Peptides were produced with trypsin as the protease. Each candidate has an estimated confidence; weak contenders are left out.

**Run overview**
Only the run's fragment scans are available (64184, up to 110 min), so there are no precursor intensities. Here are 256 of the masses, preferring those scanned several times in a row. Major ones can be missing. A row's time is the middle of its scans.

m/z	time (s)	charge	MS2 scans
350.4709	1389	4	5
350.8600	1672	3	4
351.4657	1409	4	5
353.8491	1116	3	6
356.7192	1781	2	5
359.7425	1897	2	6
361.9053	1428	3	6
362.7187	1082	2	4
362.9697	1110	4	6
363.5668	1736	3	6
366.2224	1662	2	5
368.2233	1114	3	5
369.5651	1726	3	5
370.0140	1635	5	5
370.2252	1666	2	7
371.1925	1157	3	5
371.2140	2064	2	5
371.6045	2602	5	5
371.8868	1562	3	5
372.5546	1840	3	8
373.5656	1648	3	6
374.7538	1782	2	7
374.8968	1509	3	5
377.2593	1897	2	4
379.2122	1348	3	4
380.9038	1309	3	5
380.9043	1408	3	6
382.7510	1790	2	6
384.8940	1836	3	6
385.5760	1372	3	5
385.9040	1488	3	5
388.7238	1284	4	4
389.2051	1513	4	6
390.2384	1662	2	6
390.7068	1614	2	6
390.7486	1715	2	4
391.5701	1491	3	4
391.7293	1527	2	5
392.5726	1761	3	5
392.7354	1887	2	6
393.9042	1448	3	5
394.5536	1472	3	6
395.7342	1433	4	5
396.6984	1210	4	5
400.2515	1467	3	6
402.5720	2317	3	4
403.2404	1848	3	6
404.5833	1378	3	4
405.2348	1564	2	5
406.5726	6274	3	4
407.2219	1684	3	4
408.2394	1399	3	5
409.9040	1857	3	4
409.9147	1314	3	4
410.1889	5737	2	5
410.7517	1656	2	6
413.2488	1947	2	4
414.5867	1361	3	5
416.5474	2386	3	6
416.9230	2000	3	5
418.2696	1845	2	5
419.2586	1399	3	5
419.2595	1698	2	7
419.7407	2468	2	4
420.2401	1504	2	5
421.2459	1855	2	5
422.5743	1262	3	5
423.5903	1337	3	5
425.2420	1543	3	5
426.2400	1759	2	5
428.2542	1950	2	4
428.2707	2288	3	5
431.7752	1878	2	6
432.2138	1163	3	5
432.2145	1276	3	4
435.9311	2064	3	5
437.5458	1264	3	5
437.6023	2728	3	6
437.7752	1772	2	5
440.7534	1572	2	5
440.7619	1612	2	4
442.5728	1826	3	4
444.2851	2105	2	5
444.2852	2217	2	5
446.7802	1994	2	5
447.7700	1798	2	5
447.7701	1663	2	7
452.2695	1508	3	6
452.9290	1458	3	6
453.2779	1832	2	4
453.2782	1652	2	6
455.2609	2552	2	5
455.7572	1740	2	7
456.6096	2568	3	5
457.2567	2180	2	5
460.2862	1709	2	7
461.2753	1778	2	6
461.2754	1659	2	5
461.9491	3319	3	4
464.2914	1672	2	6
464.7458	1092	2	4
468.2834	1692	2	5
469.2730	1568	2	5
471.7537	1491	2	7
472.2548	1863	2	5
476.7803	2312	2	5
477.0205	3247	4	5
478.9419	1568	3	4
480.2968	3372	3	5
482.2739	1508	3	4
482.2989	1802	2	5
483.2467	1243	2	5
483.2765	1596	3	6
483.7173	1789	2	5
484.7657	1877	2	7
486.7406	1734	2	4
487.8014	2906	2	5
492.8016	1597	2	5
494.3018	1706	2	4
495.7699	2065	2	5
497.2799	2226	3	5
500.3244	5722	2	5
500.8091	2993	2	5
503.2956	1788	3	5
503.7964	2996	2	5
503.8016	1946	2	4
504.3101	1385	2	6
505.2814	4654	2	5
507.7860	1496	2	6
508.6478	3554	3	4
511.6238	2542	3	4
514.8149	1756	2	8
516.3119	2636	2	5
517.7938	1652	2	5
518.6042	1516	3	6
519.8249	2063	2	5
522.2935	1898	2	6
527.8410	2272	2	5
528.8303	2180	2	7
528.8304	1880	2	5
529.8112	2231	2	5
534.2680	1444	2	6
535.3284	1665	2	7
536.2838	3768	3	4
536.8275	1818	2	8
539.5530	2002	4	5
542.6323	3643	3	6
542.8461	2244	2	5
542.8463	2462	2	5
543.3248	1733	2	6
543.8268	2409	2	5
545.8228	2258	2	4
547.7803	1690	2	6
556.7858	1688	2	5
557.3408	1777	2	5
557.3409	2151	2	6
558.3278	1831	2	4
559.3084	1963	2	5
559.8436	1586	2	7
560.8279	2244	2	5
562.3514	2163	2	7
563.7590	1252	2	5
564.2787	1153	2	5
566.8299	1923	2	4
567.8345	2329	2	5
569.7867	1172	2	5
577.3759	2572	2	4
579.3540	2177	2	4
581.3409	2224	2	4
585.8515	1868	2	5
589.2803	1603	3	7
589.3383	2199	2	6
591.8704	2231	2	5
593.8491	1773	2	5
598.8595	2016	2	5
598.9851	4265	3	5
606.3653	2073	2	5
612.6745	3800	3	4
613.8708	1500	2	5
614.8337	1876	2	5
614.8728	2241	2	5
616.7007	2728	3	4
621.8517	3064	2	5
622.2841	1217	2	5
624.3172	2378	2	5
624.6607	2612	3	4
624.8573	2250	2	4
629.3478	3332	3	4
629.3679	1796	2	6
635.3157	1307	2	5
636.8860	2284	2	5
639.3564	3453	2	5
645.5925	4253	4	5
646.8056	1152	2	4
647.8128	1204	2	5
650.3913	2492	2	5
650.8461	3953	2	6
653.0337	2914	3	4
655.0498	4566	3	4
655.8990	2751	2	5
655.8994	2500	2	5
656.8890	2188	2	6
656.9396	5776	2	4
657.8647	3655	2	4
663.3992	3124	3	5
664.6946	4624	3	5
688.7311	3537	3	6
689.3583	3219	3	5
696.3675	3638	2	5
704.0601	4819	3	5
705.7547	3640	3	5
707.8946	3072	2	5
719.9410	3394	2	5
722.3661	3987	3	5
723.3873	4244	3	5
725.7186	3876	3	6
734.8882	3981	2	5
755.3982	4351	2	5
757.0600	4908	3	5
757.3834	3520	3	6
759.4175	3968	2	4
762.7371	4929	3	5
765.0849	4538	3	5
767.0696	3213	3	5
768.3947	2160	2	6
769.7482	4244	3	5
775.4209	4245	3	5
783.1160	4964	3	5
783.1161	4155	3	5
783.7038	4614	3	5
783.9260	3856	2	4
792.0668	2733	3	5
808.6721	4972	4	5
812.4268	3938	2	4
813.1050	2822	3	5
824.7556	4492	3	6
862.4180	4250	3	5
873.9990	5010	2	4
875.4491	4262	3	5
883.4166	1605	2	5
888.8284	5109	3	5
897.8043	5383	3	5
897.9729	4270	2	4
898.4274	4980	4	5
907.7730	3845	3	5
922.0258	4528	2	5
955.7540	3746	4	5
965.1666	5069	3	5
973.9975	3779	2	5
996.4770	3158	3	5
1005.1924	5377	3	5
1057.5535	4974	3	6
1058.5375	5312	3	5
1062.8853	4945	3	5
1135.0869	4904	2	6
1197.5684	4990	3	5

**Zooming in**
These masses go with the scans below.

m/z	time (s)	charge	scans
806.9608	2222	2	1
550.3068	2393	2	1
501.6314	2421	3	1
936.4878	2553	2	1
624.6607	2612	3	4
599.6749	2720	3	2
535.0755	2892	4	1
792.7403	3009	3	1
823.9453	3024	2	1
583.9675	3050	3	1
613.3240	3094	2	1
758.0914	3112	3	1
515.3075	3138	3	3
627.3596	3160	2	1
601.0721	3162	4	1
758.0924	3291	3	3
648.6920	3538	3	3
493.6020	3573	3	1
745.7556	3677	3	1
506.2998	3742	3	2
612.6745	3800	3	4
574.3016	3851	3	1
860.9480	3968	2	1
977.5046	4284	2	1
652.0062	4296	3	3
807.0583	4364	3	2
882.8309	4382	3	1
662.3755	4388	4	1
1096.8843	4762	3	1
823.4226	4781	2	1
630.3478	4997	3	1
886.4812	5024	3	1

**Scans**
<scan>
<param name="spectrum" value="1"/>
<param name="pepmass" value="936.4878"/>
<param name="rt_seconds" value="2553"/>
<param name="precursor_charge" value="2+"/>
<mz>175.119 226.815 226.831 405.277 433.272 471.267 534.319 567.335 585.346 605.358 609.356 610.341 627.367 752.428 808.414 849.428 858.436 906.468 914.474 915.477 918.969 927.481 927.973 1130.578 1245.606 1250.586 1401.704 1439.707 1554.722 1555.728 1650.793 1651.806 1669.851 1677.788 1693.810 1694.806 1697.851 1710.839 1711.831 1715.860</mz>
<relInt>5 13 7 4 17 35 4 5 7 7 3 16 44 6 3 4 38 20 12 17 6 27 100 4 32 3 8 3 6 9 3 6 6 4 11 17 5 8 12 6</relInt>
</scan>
Candidate: (+304.21)-QTAFSQYDRPQAR
Chance of being right: 99%
Fragment assignments:
927.973 → precursor-NH3²⁺
627.367 → y5
471.267 → y4
1245.606 → b8
927.481 → precursor-H2O²⁺
433.272 → b1
610.341 → y5-NH3
1401.704 → b9
605.358 → b3
1669.851 → a12
752.428 → b4
175.119 → y1
1697.851 → b12
534.319 → b2
849.428 → b12²⁺
1130.578 → b7
405.277 → a1
1439.707 → y12
1250.586 → y10-NH3

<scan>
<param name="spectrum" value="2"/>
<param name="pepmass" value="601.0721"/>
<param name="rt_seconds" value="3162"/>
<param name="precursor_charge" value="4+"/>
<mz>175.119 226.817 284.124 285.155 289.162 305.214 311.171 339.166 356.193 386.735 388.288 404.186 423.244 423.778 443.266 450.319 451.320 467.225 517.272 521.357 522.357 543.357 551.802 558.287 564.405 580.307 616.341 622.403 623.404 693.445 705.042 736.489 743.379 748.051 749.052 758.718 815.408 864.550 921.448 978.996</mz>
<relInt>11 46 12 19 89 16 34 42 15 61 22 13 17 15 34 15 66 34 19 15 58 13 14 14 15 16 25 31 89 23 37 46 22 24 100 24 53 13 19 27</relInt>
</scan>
Candidate: (+304.21)-VRPDMAQNNADRLVIDGGR
Chance of being right: 99%
Fragment assignments:
289.162 → y3
386.735 → b4²⁺
815.408 → y15²⁺
705.042 → b16³⁺
443.266 → y8²⁺
616.341 → y6
921.448 → y17²⁺
517.272 → y5
305.214 → cleaved tag
558.287 → b12³⁺
551.802 → b7²⁺
404.186 → y4
543.357 → b2-NH3
175.119 → y1

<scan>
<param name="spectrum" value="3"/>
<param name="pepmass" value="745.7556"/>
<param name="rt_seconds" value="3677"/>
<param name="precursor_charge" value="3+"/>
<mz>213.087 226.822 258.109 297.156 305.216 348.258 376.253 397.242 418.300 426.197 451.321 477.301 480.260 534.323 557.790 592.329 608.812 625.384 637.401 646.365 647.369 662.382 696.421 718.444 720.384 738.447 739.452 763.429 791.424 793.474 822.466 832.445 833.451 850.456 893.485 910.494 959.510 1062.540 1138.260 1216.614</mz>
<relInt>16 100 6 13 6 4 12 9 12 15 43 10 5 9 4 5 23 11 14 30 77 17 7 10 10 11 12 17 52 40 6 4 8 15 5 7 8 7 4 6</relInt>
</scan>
Candidate: (+304.21)-TADQAPAQELIPASSK(+304.21)
Chance of being right: 99%
Fragment assignments:
791.424 → b5
451.321 → y1
793.474 → y5
763.429 → a5
426.197 → internal-PAQE
297.156 → internal-QAP
625.384 → y3
720.384 → b4
477.301 → b2
397.242 → y5²⁺
959.510 → b7
696.421 → y4
305.216 → cleaved tag
1216.614 → b9
822.466 → y13²⁺
592.329 → b3

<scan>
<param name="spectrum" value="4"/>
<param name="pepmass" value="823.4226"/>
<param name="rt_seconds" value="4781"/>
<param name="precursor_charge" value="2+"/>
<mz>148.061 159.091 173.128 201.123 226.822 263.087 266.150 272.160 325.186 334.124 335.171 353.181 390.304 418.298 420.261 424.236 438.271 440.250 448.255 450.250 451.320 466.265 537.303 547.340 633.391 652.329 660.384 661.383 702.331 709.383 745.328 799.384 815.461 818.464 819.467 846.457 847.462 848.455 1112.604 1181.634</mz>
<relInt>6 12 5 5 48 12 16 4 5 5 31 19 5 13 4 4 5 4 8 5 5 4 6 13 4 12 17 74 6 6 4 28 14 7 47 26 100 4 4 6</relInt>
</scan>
Candidate: (+304.21)-LENWPPASIADE
Chance of being right: 99%
Fragment assignments:
847.462 → b4
661.383 → b3
819.467 → a4
799.384 → y8
353.181 → internal-PPAS
266.150 → internal-PPA
418.298 → b1
547.340 → b2
159.091 → Imm-W
263.087 → y2
148.061 → y1
702.331 → y7
537.303 → internal-PPASIA
1181.634 → b8-H2O
201.123 → internal-SI
390.304 → a1
334.124 → y3
173.128 → internal-SI-CO
633.391 → a3
466.265 → internal-PPASI
1112.604 → b7
272.160 → internal-ASI
440.250 → internal-PASIA

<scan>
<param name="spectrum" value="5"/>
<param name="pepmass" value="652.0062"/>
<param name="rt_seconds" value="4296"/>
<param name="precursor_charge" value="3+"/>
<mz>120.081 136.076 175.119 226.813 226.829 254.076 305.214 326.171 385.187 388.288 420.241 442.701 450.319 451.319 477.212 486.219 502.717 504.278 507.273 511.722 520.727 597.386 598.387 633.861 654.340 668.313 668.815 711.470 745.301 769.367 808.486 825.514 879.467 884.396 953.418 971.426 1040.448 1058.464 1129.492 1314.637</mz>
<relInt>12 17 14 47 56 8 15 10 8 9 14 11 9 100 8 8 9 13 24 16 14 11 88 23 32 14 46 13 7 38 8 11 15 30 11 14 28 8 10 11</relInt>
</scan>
Candidate: (+304.21)-DSFDDSSANLFK(+304.21)
Chance of being right: 99%
Fragment assignments:
451.319 → y1
598.387 → y2
769.367 → b4
654.340 → b3
884.396 → b5
1040.448 → b7-H2O
507.273 → b2
305.214 → cleaved tag
971.426 → b6
420.241 → b1
711.470 → y3
120.081 → Imm-F
953.418 → b6-H2O
825.514 → y4
1129.492 → b8
808.486 → y4-NH3
1058.464 → b7

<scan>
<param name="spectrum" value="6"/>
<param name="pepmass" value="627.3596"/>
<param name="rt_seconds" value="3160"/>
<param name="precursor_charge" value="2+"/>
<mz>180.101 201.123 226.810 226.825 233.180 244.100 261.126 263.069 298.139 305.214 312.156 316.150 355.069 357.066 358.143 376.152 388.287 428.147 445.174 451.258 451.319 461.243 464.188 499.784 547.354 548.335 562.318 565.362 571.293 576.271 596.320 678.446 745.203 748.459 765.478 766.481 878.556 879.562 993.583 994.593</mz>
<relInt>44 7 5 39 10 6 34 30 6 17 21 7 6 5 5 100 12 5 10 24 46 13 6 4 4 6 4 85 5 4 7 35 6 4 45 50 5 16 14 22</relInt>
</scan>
Candidate: LM(+15.99)DLSINK(+304.21)
Chance of being right: 99%
Fragment assignments:
376.152 → b3
565.362 → y2
451.319 → y1
765.478 → y4
678.446 → y3
261.126 → b2
263.069 → internal-M(+15.99)D
312.156 → b3-CH4SO
305.214 → cleaved tag
993.583 → y6
201.123 → internal-LS
316.150 → internal-DLS
548.335 → y2-NH3
298.139 → internal-DLS-H2O
878.556 → y5
358.143 → b3-H2O
576.271 → b5
547.354 → y2-H2O

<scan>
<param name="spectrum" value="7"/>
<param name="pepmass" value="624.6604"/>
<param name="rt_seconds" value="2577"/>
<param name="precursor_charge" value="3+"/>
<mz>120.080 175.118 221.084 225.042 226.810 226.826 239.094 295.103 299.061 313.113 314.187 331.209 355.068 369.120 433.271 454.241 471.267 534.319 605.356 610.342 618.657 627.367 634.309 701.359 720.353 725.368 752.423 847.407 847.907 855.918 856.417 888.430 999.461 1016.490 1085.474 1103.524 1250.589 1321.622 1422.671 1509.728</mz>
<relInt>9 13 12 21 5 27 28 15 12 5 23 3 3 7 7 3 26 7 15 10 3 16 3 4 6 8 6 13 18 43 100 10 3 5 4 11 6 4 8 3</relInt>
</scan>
Same neutral mass as scan 1, in a different charge state and at about the same time. The peaks in common include that scan's b1, b2, b3, b4, y1, y4 and y5.
Candidate: (+304.21)-QTAFSQYDRPQAR
Chance of being right: 99%
Fragment assignments:
471.267 → y4
314.187 → y5²⁺
627.367 → y5
605.356 → b3
175.118 → y1
1103.524 → y9-NH3
888.430 → y7-NH3
610.342 → y5-NH3
120.080 → Imm-F
725.368 → y6-NH3
1422.671 → y12-NH3
433.271 → b1
534.319 → b2
752.423 → b4
720.353 → y12²⁺
1250.589 → y10-NH3
1016.490 → y8-NH3
1321.622 → y11-NH3
701.359 → b9²⁺
634.309 → y10²⁺
618.657 → precursor-H2O³⁺
454.241 → y4-NH3

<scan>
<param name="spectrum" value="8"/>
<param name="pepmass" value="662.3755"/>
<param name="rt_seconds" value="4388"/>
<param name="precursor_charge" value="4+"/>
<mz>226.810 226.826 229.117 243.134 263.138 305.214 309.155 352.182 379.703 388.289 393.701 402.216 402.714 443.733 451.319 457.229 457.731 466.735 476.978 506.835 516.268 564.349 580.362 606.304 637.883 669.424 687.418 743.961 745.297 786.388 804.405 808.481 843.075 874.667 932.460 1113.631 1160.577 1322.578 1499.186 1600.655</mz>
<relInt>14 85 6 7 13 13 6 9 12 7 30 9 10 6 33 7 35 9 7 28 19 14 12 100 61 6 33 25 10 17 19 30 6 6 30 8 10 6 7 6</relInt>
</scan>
Candidate: (+304.21)-EGDPTQVELVFDK(+304.21)EK(+304.21)
Chance of being right: 99%
Fragment assignments:
606.304 → b3
637.883 → y5²⁺
451.319 → y1
687.418 → y6²⁺
808.481 → y8²⁺
932.460 → b6
506.835 → y3²⁺
743.961 → y7²⁺
804.405 → b5
786.388 → b5-H2O
564.349 → y4²⁺
305.214 → cleaved tag
580.362 → y2
1160.577 → b8
243.134 → internal-EL
229.117 → internal-VE

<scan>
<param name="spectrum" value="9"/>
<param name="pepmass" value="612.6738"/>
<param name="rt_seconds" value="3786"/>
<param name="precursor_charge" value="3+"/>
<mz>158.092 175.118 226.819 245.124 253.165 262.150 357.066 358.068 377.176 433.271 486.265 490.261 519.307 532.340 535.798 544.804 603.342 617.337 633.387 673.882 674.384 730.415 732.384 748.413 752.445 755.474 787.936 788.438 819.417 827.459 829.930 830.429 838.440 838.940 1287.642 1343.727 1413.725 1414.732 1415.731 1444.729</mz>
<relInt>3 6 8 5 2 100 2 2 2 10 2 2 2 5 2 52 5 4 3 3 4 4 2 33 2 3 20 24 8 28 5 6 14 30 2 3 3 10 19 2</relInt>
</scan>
Candidate: (+304.21)-QVTDLRSELLDSR
Chance of being right: 99%
Fragment assignments:
262.150 → y2
544.804 → y9²⁺
748.413 → b4
788.438 → b11²⁺ iso1
787.936 → b11²⁺
433.271 → b1
819.417 → y7
175.118 → y1
603.342 → y5
532.340 → b2
245.124 → y2-NH3
617.337 → b8²⁺
674.384 → b9²⁺ iso1
633.387 → b3
158.092 → y1-NH3
673.882 → b9²⁺
486.265 → internal-TDLR
377.176 → y3
1287.642 → y11-NH3
732.384 → y6
490.261 → y4
535.798 → y9-H2O²⁺

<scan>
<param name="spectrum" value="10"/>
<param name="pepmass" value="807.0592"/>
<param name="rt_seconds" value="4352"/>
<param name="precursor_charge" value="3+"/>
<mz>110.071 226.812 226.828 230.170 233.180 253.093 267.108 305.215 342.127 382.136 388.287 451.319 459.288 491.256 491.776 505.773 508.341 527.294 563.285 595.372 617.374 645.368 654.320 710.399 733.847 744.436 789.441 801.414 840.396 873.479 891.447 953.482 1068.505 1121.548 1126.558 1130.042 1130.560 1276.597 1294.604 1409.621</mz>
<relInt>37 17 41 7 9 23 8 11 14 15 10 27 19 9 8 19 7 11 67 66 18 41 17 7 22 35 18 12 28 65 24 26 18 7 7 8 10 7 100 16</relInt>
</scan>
Candidate: (+304.21)-PGWVEHDPEDIWYSTQR
Chance of being right: 99%
Fragment assignments:
1294.604 → y10
563.285 → b7²⁺
873.479 → b5
645.368 → b3
110.071 → Imm-H
744.436 → b4
840.396 → y6
953.482 → y7
253.093 → internal-HD
733.847 → b10²⁺
505.773 → b6²⁺
459.288 → b2
617.374 → a3
1068.505 → y8
654.320 → y5
1409.621 → y11
382.136 → internal-EHD
342.127 → internal-DPE
305.215 → cleaved tag
491.256 → y4
267.108 → internal-EH
1276.597 → y10-H2O

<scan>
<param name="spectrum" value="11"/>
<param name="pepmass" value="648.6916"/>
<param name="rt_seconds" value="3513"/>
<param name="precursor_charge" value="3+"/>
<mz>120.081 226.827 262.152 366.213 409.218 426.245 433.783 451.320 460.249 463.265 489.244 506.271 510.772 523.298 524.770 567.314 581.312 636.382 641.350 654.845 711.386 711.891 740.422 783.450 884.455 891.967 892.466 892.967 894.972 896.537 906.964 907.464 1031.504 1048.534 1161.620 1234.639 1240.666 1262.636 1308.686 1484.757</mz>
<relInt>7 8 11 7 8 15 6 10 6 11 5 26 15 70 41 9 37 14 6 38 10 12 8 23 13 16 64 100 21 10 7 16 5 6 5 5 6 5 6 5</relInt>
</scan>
Candidate: (+304.21)-RNETNELFIPPGPR
Chance of being right: 99%
Fragment assignments:
523.298 → y5
524.770 → b6²⁺
654.845 → b8²⁺
581.312 → b7²⁺
506.271 → y5-NH3
783.450 → y7
426.245 → y4
636.382 → y6
711.891 → b9²⁺ iso1
262.152 → y5²⁺
711.386 → b9²⁺
896.537 → y8
409.218 → y4-NH3
120.081 → Imm-F
1240.666 → y11
460.249 → b5²⁺
1048.534 → b6
1308.686 → b8
1161.620 → b7
1031.504 → b6-NH3

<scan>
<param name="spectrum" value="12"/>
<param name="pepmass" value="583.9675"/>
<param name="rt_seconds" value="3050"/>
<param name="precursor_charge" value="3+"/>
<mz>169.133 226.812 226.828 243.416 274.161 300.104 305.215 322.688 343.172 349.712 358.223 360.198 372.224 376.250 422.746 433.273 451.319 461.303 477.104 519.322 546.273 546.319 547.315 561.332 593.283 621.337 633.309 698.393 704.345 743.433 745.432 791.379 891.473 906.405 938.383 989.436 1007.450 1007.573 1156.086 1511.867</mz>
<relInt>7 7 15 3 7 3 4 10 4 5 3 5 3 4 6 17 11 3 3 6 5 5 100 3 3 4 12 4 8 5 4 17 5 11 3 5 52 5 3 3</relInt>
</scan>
Candidate: (+304.21)-QNPVTDSASWGQR
Chance of being right: 99%
Fragment assignments:
547.315 → b2
1007.450 → y9
791.379 → y7
433.273 → b1
633.309 → y5
906.405 → y8
704.345 → y6
519.322 → a2
360.198 → y3
989.436 → y9-H2O
743.433 → b4
546.273 → y4
305.215 → cleaved tag
343.172 → y3-NH3
593.283 → y11-H2O²⁺

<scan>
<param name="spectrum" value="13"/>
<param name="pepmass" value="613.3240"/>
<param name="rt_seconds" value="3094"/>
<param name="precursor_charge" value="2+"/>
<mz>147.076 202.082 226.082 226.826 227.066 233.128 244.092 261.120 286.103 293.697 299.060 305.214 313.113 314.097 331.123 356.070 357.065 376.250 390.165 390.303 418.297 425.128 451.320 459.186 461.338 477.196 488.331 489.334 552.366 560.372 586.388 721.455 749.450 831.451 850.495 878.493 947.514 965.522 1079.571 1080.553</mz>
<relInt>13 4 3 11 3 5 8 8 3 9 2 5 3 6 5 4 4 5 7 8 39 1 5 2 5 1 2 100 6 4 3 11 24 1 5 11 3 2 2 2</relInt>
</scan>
Candidate: (+304.21)-LAPYESNQ
Chance of being right: 99%
Fragment assignments:
489.334 → b2
418.297 → b1
749.450 → b4
147.076 → y1
878.493 → b5
721.455 → a4
244.092 → y2-NH3
390.303 → a1
261.120 → y2
390.165 → internal-PYE
305.214 → cleaved tag
331.123 → y3-NH3
461.338 → a2
850.495 → a5
202.082 → internal-SN
586.388 → b3
947.514 → b6-H2O
965.522 → b6
459.186 → y4-H2O
1079.571 → b7
477.196 → y4

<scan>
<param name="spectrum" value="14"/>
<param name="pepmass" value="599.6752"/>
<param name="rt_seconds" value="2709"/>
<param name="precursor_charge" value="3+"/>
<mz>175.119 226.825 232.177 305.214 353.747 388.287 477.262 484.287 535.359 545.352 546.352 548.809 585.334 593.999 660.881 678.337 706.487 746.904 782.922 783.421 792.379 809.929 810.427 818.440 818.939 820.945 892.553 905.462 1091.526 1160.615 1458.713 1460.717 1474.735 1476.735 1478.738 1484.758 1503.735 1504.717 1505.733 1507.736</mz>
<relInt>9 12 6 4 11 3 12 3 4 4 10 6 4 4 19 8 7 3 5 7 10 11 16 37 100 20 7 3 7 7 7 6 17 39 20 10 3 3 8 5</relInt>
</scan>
Candidate: (+304.21)-GDSNNLADK(+304.21)VR
Chance of being right: 99%
Fragment assignments:
660.881 → y9²⁺
477.262 → b2
353.747 → y3²⁺
792.379 → b5
175.119 → y1
678.337 → b4
1091.526 → b8
892.553 → y5
706.487 → y3
305.214 → cleaved tag
593.999 → precursor-NH3³⁺
905.462 → b6

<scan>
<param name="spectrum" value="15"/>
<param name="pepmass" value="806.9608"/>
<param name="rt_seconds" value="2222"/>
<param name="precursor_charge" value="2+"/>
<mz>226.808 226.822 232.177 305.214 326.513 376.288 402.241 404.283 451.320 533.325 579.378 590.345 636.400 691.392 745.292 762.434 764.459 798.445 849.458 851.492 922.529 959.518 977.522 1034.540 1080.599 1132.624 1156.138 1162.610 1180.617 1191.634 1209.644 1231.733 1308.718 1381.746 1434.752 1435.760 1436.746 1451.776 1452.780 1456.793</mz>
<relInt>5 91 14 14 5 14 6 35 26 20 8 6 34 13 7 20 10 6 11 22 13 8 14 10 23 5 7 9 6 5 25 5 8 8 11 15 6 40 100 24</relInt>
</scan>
Candidate: (+304.21)-VEGTASQGQK(+304.21)
Chance of being right: 99%
Fragment assignments:
404.283 → b1
636.400 → y3
451.320 → y1
1209.644 → y9
1080.599 → y8
851.492 → y5
533.325 → b2
762.434 → b5
977.522 → b7
305.214 → cleaved tag
376.288 → a1
691.392 → b4
922.529 → y6
849.458 → b6
1034.540 → b8
764.459 → y4
1162.610 → b9
579.378 → y2
959.518 → b7-H2O
590.345 → b3
798.445 → precursor-NH3²⁺
1191.634 → y9-H2O

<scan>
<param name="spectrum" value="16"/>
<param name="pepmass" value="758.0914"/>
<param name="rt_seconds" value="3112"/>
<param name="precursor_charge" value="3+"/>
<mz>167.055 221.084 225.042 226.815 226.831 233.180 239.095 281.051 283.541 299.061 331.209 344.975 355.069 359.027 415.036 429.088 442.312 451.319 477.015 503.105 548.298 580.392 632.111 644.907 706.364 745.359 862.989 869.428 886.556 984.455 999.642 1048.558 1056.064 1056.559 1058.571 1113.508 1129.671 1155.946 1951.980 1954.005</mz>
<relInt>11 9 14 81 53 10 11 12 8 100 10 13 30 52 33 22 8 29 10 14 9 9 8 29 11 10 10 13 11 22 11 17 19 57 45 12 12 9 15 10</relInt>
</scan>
Candidate: (+304.21)-ENGTYN(+0.98)EIYK(+304.21)K(+304.21)
Chance of being right: 99%
Fragment assignments:
451.319 → y1
644.907 → y5²⁺
984.455 → b6
869.428 → b5
1113.508 → b7
706.364 → b4
862.989 → y9²⁺
580.392 → y4²⁺
548.298 → b2
442.312 → y2²⁺

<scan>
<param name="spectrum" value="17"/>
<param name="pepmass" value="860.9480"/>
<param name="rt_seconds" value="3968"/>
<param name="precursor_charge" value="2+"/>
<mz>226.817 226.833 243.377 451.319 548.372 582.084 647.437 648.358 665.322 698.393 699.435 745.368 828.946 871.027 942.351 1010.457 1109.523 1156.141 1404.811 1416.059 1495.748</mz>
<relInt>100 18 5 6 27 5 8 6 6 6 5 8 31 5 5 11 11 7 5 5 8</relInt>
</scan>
Candidate: (+304.21)-DNMFM(+15.99)DVPK(+304.21)
Chance of being right: 95%
Other possibilities: (+304.21)-DNM(+15.99)FMDVPK(+304.21), 5%
Positional isomers that this scan does not fully resolve.
Fragment assignments, assuming the first:
828.946 → precursor-CH4SO²⁺
548.372 → y2
1010.457 → b6-CH4SO
1109.523 → b7-CH4SO
647.437 → y3
451.319 → y1
665.322 → b3

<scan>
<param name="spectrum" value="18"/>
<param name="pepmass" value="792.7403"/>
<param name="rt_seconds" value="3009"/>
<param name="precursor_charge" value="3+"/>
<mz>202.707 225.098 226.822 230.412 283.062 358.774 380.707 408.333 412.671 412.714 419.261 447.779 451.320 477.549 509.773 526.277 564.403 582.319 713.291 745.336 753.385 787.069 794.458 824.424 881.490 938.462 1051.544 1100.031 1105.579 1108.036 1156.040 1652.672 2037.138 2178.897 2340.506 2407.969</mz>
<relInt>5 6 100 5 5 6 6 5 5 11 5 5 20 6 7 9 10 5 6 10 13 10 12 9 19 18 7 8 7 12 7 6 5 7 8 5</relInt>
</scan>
Candidate: (+304.21)-GGYGNANIGYSHSDDIK(+304.21)
Chance of being right: 99%
Fragment assignments:
451.320 → y1
881.490 → y5
938.462 → b7
753.385 → b5
794.458 → y4
787.069 → precursor-NH3³⁺
564.403 → y2
824.424 → b6
1105.579 → y7
1051.544 → b8
509.773 → y6²⁺
582.319 → b3
419.261 → b2

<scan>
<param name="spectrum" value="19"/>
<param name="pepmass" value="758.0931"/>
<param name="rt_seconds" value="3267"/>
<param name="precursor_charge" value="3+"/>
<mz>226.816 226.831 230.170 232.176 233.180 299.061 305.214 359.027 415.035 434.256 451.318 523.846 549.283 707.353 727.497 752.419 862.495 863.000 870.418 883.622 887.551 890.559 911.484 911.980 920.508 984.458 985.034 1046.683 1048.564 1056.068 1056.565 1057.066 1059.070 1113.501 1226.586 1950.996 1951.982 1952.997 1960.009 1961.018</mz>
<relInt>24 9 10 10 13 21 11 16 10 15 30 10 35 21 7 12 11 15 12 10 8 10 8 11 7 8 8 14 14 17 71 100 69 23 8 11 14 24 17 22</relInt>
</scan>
The same precursor as scan 16, but 3 min later. A modification may sit on another residue here, which would move the fragments between the two sites. Shared peaks include that scan's b6, b7 and y1.
Candidate: (+304.21)-EN(+0.98)GTYNEIYK(+304.21)K(+304.21)
Chance of being right: 99%
Fragment assignments:
549.283 → b2
451.318 → y1
1113.501 → b7
707.353 → b4
863.000 → y9²⁺ iso1
434.256 → b1
1046.683 → y3
752.419 → precursor-NH3³⁺
870.418 → b5
911.980 → b10²⁺ iso1
862.495 → y9²⁺
305.214 → cleaved tag
883.622 → y2
523.846 → y3²⁺
984.458 → b6
1226.586 → b8
911.484 → b10²⁺

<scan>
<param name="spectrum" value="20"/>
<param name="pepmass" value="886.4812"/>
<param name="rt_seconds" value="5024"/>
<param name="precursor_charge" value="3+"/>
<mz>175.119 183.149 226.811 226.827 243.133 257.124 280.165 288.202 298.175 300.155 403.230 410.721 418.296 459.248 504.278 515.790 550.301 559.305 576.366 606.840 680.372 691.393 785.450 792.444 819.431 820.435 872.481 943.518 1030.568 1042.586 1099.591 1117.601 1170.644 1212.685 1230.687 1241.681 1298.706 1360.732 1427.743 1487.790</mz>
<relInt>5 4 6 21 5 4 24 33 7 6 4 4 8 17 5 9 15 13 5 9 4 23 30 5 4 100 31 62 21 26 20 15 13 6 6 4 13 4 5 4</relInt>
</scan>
Candidate: (+304.21)-LGTDEPLSLEGAQVASPALTDLR
Chance of being right: 99%
Fragment assignments:
820.435 → b5
943.518 → y9
288.202 → y2
872.481 → y8
785.450 → y7
1042.586 → y10
280.165 → internal-PLS-H2O
691.393 → b4
1030.568 → b7
1099.591 → b8-H2O
1117.601 → b8
1170.644 → y11
1298.706 → y13
418.296 → b1
298.175 → internal-PLS
1230.687 → b9
1212.685 → b9-H2O
300.155 → internal-LEG
1427.743 → y14
576.366 → b3
175.119 → y1
792.444 → a5
504.278 → y4
243.133 → internal-LE
1241.681 → y12
257.124 → internal-GAQ
1487.790 → b12
403.230 → y3

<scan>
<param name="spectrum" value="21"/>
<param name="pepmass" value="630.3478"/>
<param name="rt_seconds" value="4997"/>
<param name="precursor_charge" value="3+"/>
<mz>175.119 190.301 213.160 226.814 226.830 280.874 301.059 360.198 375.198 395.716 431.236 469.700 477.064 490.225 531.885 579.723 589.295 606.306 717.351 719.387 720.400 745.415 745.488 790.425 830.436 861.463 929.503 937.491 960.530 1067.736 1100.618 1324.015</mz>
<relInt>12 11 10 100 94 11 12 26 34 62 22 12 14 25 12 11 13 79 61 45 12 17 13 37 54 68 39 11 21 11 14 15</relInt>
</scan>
Candidate: (+304.21)-GDEIAAVVLQVDAER
Chance of being right: 99%
Fragment assignments:
606.306 → b3
861.463 → b6
717.351 → y6
830.436 → y7
719.387 → b4
929.503 → y8
790.425 → b5
375.198 → y3
490.225 → y4
960.530 → b7
589.295 → y5
175.119 → y1
213.160 → internal-VL

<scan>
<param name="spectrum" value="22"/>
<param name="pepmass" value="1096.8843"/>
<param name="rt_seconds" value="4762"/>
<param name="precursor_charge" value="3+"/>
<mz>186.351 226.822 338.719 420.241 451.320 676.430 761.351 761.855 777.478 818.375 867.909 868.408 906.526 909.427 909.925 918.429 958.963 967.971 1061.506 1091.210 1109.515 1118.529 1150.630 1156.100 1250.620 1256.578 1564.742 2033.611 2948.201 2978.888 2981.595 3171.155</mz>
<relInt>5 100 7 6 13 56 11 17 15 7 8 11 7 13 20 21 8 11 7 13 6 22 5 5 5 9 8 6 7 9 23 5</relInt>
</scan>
Candidate: (+304.21)-DQMPVRDMEDNVTVWNFETPQK(+304.21) selected as M+1
Chance of being right: 80%
Other possibilities: (+304.21)-DQMPVRDMEDNVTVWN(+0.98)FETPQK(+304.21), 10%
Deamidation and a 13C precursor both add about 1 Da.
Fragment assignments, assuming the first:
676.430 → y3
918.429 → b13²⁺
909.925 → b13-NH3²⁺
761.855 → b10²⁺ iso1
777.478 → y4
451.320 → y1
909.427 → b13-H2O²⁺
868.408 → b12²⁺ iso1
761.351 → b10²⁺
967.971 → b14²⁺
867.909 → b12²⁺
958.963 → b14-H2O²⁺
906.526 → y5
338.719 → y3²⁺
818.375 → b11²⁺
420.241 → b1
1109.515 → b16-NH3²⁺

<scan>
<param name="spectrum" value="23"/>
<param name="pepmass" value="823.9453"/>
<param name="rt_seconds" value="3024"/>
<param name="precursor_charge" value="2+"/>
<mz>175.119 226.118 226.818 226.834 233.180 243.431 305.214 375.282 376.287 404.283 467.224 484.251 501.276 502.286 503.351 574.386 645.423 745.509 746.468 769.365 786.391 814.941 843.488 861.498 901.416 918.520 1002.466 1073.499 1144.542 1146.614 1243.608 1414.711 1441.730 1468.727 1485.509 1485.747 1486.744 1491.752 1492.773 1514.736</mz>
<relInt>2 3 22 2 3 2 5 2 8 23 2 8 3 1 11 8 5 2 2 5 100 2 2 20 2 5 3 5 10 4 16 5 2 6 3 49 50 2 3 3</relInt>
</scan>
Candidate: (+304.21)-VVAATDGPMPQTR
Chance of being right: 99%
Fragment assignments:
786.391 → y7
404.283 → b1
861.498 → b6
1243.608 → y12
503.351 → b2
1144.542 → y11
376.287 → a1
574.386 → b3
484.251 → y4-NH3
918.520 → b7
769.365 → y7-NH3
305.214 → cleaved tag
645.423 → b4
1073.499 → y10
1146.614 → b9
501.276 → y4
1002.466 → y9
226.118 → internal-PQ
814.941 → precursor-H2O²⁺
746.468 → b5
901.416 → y8
843.488 → b6-H2O
175.119 → y1

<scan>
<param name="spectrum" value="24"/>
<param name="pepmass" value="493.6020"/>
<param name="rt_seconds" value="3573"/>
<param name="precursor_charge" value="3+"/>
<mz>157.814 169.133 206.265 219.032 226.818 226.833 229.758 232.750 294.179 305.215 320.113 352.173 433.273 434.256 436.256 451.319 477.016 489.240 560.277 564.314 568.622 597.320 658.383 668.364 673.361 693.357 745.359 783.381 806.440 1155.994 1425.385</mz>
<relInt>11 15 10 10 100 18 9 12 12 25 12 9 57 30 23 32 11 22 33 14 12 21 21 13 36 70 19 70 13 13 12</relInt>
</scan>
Candidate: (+304.21)-MQEIIAAQDR
Chance of being right: 99%
Fragment assignments:
693.357 → b3
673.361 → y6
560.277 → y5
305.215 → cleaved tag
436.256 → b1
489.240 → y4
564.314 → b2
806.440 → b4

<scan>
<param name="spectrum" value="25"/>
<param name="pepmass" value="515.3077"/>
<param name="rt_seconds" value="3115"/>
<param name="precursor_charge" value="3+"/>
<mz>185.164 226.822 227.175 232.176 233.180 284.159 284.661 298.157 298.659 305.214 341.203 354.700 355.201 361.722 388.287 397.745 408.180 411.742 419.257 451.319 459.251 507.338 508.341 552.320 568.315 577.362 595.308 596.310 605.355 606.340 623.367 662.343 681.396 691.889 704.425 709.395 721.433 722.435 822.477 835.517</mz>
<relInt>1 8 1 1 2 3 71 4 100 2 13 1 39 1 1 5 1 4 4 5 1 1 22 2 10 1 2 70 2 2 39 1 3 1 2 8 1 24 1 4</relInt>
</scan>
Candidate: (+304.21)-RTM(+15.99)IVGDK(+304.21)
Chance of being right: 90%
Fragment assignments:
623.367 → y3
355.201 → b3²⁺
722.435 → y4
709.395 → b3
451.319 → y1
835.517 → y5
411.742 → b4²⁺
681.396 → a3
305.214 → cleaved tag
606.340 → y3-NH3
704.425 → y4-H2O
605.355 → y3-H2O
361.722 → y4²⁺
822.477 → b4

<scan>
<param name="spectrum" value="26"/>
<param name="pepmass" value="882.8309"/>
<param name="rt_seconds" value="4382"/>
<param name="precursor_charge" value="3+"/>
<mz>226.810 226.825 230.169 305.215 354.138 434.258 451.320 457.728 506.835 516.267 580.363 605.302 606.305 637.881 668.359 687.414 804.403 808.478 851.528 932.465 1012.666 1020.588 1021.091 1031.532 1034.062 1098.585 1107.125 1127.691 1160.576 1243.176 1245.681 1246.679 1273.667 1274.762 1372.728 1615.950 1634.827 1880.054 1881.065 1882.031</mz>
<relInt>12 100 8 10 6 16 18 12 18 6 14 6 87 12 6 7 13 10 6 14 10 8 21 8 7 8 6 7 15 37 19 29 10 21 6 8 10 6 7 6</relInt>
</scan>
The same neutral mass as scan 8, in a different charge state and at about the same time. The peaks in common include that scan's b6, b8, y1, y2, y3²⁺, y5²⁺, y6²⁺ and y8²⁺.
Candidate: (+304.21)-EGDPTQVELVFDK(+304.21)EK(+304.21)
Chance of being right: 99%
Fragment assignments:
606.305 → b3
1021.091 → y12²⁺
1274.762 → y5
506.835 → y3²⁺
451.320 → y1
434.258 → b1
1160.576 → b8
932.465 → b6
580.363 → y2
804.403 → b5
637.881 → y5²⁺
305.215 → cleaved tag
1012.666 → y3
1634.827 → b12
808.478 → y8²⁺
1273.667 → b9
1031.532 → b7
1615.950 → y8
1098.585 → b14²⁺
1034.062 → b13²⁺
687.414 → y6²⁺
1127.691 → y4
1107.125 → y14²⁺
668.359 → internal-PTQVEL
1372.728 → b10

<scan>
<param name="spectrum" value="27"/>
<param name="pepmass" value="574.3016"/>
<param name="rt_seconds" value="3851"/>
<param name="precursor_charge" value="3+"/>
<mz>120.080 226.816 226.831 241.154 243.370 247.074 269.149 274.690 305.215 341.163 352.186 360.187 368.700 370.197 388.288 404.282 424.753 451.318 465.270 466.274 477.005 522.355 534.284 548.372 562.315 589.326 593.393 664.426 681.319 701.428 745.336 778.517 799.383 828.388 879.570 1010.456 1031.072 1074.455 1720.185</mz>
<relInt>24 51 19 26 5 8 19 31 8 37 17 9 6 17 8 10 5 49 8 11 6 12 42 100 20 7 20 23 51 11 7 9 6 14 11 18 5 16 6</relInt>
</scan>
Candidate: (+304.21)-DNM(+15.99)FMDVPK(+304.21)
Chance of being right: 99%
Fragment assignments:
548.372 → y2
681.319 → b3
451.318 → y1
534.284 → b2
274.690 → y2²⁺
120.080 → Imm-F
1010.456 → b6-CH4SO
1074.455 → b6
828.388 → b4
305.215 → cleaved tag
247.074 → internal-MD

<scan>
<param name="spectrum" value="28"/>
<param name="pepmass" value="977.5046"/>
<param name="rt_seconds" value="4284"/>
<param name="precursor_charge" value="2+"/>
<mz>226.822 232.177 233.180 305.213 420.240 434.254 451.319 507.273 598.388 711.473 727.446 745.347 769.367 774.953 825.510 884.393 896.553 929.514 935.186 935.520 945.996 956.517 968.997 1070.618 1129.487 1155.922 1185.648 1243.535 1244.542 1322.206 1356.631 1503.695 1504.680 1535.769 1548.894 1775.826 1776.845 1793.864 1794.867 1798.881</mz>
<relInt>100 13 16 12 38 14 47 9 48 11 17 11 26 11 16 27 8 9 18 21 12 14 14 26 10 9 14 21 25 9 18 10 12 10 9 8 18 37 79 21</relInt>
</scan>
The same neutral mass as scan 5, at another charge and at about the same time. The peaks in common include scan 5's b2, b4, b5, b8, y1, y2, y3 and y4.
Candidate: (+304.21)-DSFDDSSANLFK(+304.21)
Chance of being right: 99%
Fragment assignments:
598.388 → y2
451.319 → y1
420.240 → b1
884.393 → b5
1070.618 → y7
769.367 → b4
1244.542 → b9 iso1
1243.535 → b9
1356.631 → b10
825.510 → y4
1185.648 → y8
968.997 → precursor-NH3²⁺
305.213 → cleaved tag
711.473 → y3
1503.695 → b11
1129.487 → b8
507.273 → b2
896.553 → y5

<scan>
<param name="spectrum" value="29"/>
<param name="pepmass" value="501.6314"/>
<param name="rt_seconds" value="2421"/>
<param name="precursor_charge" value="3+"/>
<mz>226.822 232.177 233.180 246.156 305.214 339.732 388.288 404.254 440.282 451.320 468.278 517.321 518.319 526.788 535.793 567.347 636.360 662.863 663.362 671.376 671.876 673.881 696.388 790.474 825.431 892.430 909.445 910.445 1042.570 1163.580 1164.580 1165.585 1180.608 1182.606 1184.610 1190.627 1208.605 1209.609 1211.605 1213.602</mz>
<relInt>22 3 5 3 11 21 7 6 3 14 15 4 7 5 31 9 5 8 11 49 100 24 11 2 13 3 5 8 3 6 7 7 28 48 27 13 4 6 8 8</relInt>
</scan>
Candidate: (+304.21)-YVEEARK(+304.21)
Chance of being right: 99%
Fragment assignments:
339.732 → y3²⁺
468.278 → b1
451.320 → y1
825.431 → b4
305.214 → cleaved tag
696.388 → b3
567.347 → b2
404.254 → y4²⁺
526.788 → b6²⁺
440.282 → a1
790.474 → y4-NH3

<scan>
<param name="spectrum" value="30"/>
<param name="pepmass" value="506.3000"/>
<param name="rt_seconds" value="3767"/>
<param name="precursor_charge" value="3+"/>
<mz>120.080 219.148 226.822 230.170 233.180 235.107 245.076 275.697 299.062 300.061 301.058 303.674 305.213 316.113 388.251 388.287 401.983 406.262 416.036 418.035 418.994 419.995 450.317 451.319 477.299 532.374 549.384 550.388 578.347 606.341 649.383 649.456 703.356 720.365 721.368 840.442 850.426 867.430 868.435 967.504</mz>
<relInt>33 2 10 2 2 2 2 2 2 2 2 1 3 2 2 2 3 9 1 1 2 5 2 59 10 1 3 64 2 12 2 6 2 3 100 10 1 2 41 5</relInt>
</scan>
Candidate: (+304.21)-TAEDFVVK(+304.21)
Chance of being right: 99%
Fragment assignments:
721.368 → b4
550.388 → y2
451.319 → y1
868.435 → b5
120.080 → Imm-F
606.341 → b3
840.442 → a5
477.299 → b2
406.262 → b1
649.456 → y3
967.504 → b6
305.213 → cleaved tag
703.356 → b4-H2O
275.697 → y2²⁺
245.076 → internal-ED
316.113 → internal-AED
578.347 → a3
850.426 → b5-H2O
532.374 → y2-H2O

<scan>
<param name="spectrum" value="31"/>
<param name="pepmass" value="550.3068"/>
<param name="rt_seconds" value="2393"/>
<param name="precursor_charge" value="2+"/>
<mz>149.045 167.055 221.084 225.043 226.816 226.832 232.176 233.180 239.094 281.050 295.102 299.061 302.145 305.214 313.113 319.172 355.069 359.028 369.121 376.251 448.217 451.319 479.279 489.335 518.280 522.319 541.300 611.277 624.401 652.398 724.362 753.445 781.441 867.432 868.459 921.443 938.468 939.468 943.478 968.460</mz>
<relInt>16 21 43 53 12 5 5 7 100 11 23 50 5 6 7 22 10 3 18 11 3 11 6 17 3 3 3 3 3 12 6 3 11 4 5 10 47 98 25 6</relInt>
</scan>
Candidate: (+304.21)-ALYESGR
Chance of being right: 90%
Fragment assignments:
319.172 → y3
489.335 → b2
652.398 → b3
376.251 → b1
781.441 → b4
305.214 → cleaved tag
724.362 → y6
302.145 → y3-NH3
611.277 → y5
541.300 → precursor-H2O²⁺
624.401 → a3
753.445 → a4
448.217 → y4

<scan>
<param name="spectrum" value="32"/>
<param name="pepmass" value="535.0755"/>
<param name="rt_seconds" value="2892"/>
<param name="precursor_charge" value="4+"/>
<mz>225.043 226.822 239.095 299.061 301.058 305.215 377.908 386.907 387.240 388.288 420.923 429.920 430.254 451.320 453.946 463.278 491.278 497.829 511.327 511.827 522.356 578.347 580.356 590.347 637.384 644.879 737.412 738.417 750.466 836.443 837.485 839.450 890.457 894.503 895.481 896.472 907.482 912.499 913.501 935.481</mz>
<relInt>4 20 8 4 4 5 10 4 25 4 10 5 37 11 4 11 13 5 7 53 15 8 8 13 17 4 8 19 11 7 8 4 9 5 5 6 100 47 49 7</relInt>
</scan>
Candidate: (+304.21)-EGVK(+304.21)HEVLN(+0.98)AK(+304.21)
Chance of being right: 99%
Fragment assignments:
511.827 → b4²⁺
430.254 → b6³⁺
387.240 → b5³⁺
637.384 → y3
522.356 → y2
590.347 → b3
491.278 → b2
463.278 → b7³⁺
750.466 → y4
451.320 → y1
580.356 → b5²⁺
305.215 → cleaved tag
644.879 → b6²⁺

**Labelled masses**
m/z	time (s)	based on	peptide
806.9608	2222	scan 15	(+304.21)-VEGTASQGQK(+304.21)
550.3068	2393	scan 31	(+304.21)-ALYESGR
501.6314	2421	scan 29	(+304.21)-YVEEARK(+304.21)
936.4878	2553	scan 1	(+304.21)-QTAFSQYDRPQAR
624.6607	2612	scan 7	(+304.21)-QTAFSQYDRPQAR
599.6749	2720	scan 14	(+304.21)-GDSNNLADK(+304.21)VR
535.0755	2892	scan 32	(+304.21)-EGVK(+304.21)HEVLN(+0.98)AK(+304.21)
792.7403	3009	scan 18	(+304.21)-GGYGNANIGYSHSDDIK(+304.21)
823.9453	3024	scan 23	(+304.21)-VVAATDGPMPQTR
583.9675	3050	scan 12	(+304.21)-QNPVTDSASWGQR
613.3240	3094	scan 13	(+304.21)-LAPYESNQ
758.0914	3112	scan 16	(+304.21)-ENGTYN(+0.98)EIYK(+304.21)K(+304.21)
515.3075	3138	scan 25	(+304.21)-RTM(+15.99)IVGDK(+304.21)
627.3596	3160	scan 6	LM(+15.99)DLSINK(+304.21)
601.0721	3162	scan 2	(+304.21)-VRPDMAQNNADRLVIDGGR
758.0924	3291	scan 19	(+304.21)-EN(+0.98)GTYNEIYK(+304.21)K(+304.21)
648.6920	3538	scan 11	(+304.21)-RNETNELFIPPGPR
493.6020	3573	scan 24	(+304.21)-MQEIIAAQDR
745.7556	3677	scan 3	(+304.21)-TADQAPAQELIPASSK(+304.21)
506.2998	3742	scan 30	(+304.21)-TAEDFVVK(+304.21)
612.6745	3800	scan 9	(+304.21)-QVTDLRSELLDSR
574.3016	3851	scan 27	(+304.21)-DNM(+15.99)FMDVPK(+304.21)
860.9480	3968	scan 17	(+304.21)-DNMFM(+15.99)DVPK(+304.21) (site uncertain)
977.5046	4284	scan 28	(+304.21)-DSFDDSSANLFK(+304.21)
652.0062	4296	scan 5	(+304.21)-DSFDDSSANLFK(+304.21)
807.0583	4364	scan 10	(+304.21)-PGWVEHDPEDIWYSTQR
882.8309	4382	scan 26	(+304.21)-EGDPTQVELVFDK(+304.21)EK(+304.21)
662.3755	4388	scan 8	(+304.21)-EGDPTQVELVFDK(+304.21)EK(+304.21)
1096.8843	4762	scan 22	(+304.21)-DQMPVRDMEDNVTVWNFETPQK(+304.21) selected as M+1 (uncertain)
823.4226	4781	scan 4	(+304.21)-LENWPPASIADE
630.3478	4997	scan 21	(+304.21)-GDEIAAVVLQVDAER
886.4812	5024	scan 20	(+304.21)-LGTDEPLSLEGAQVASPALTDLR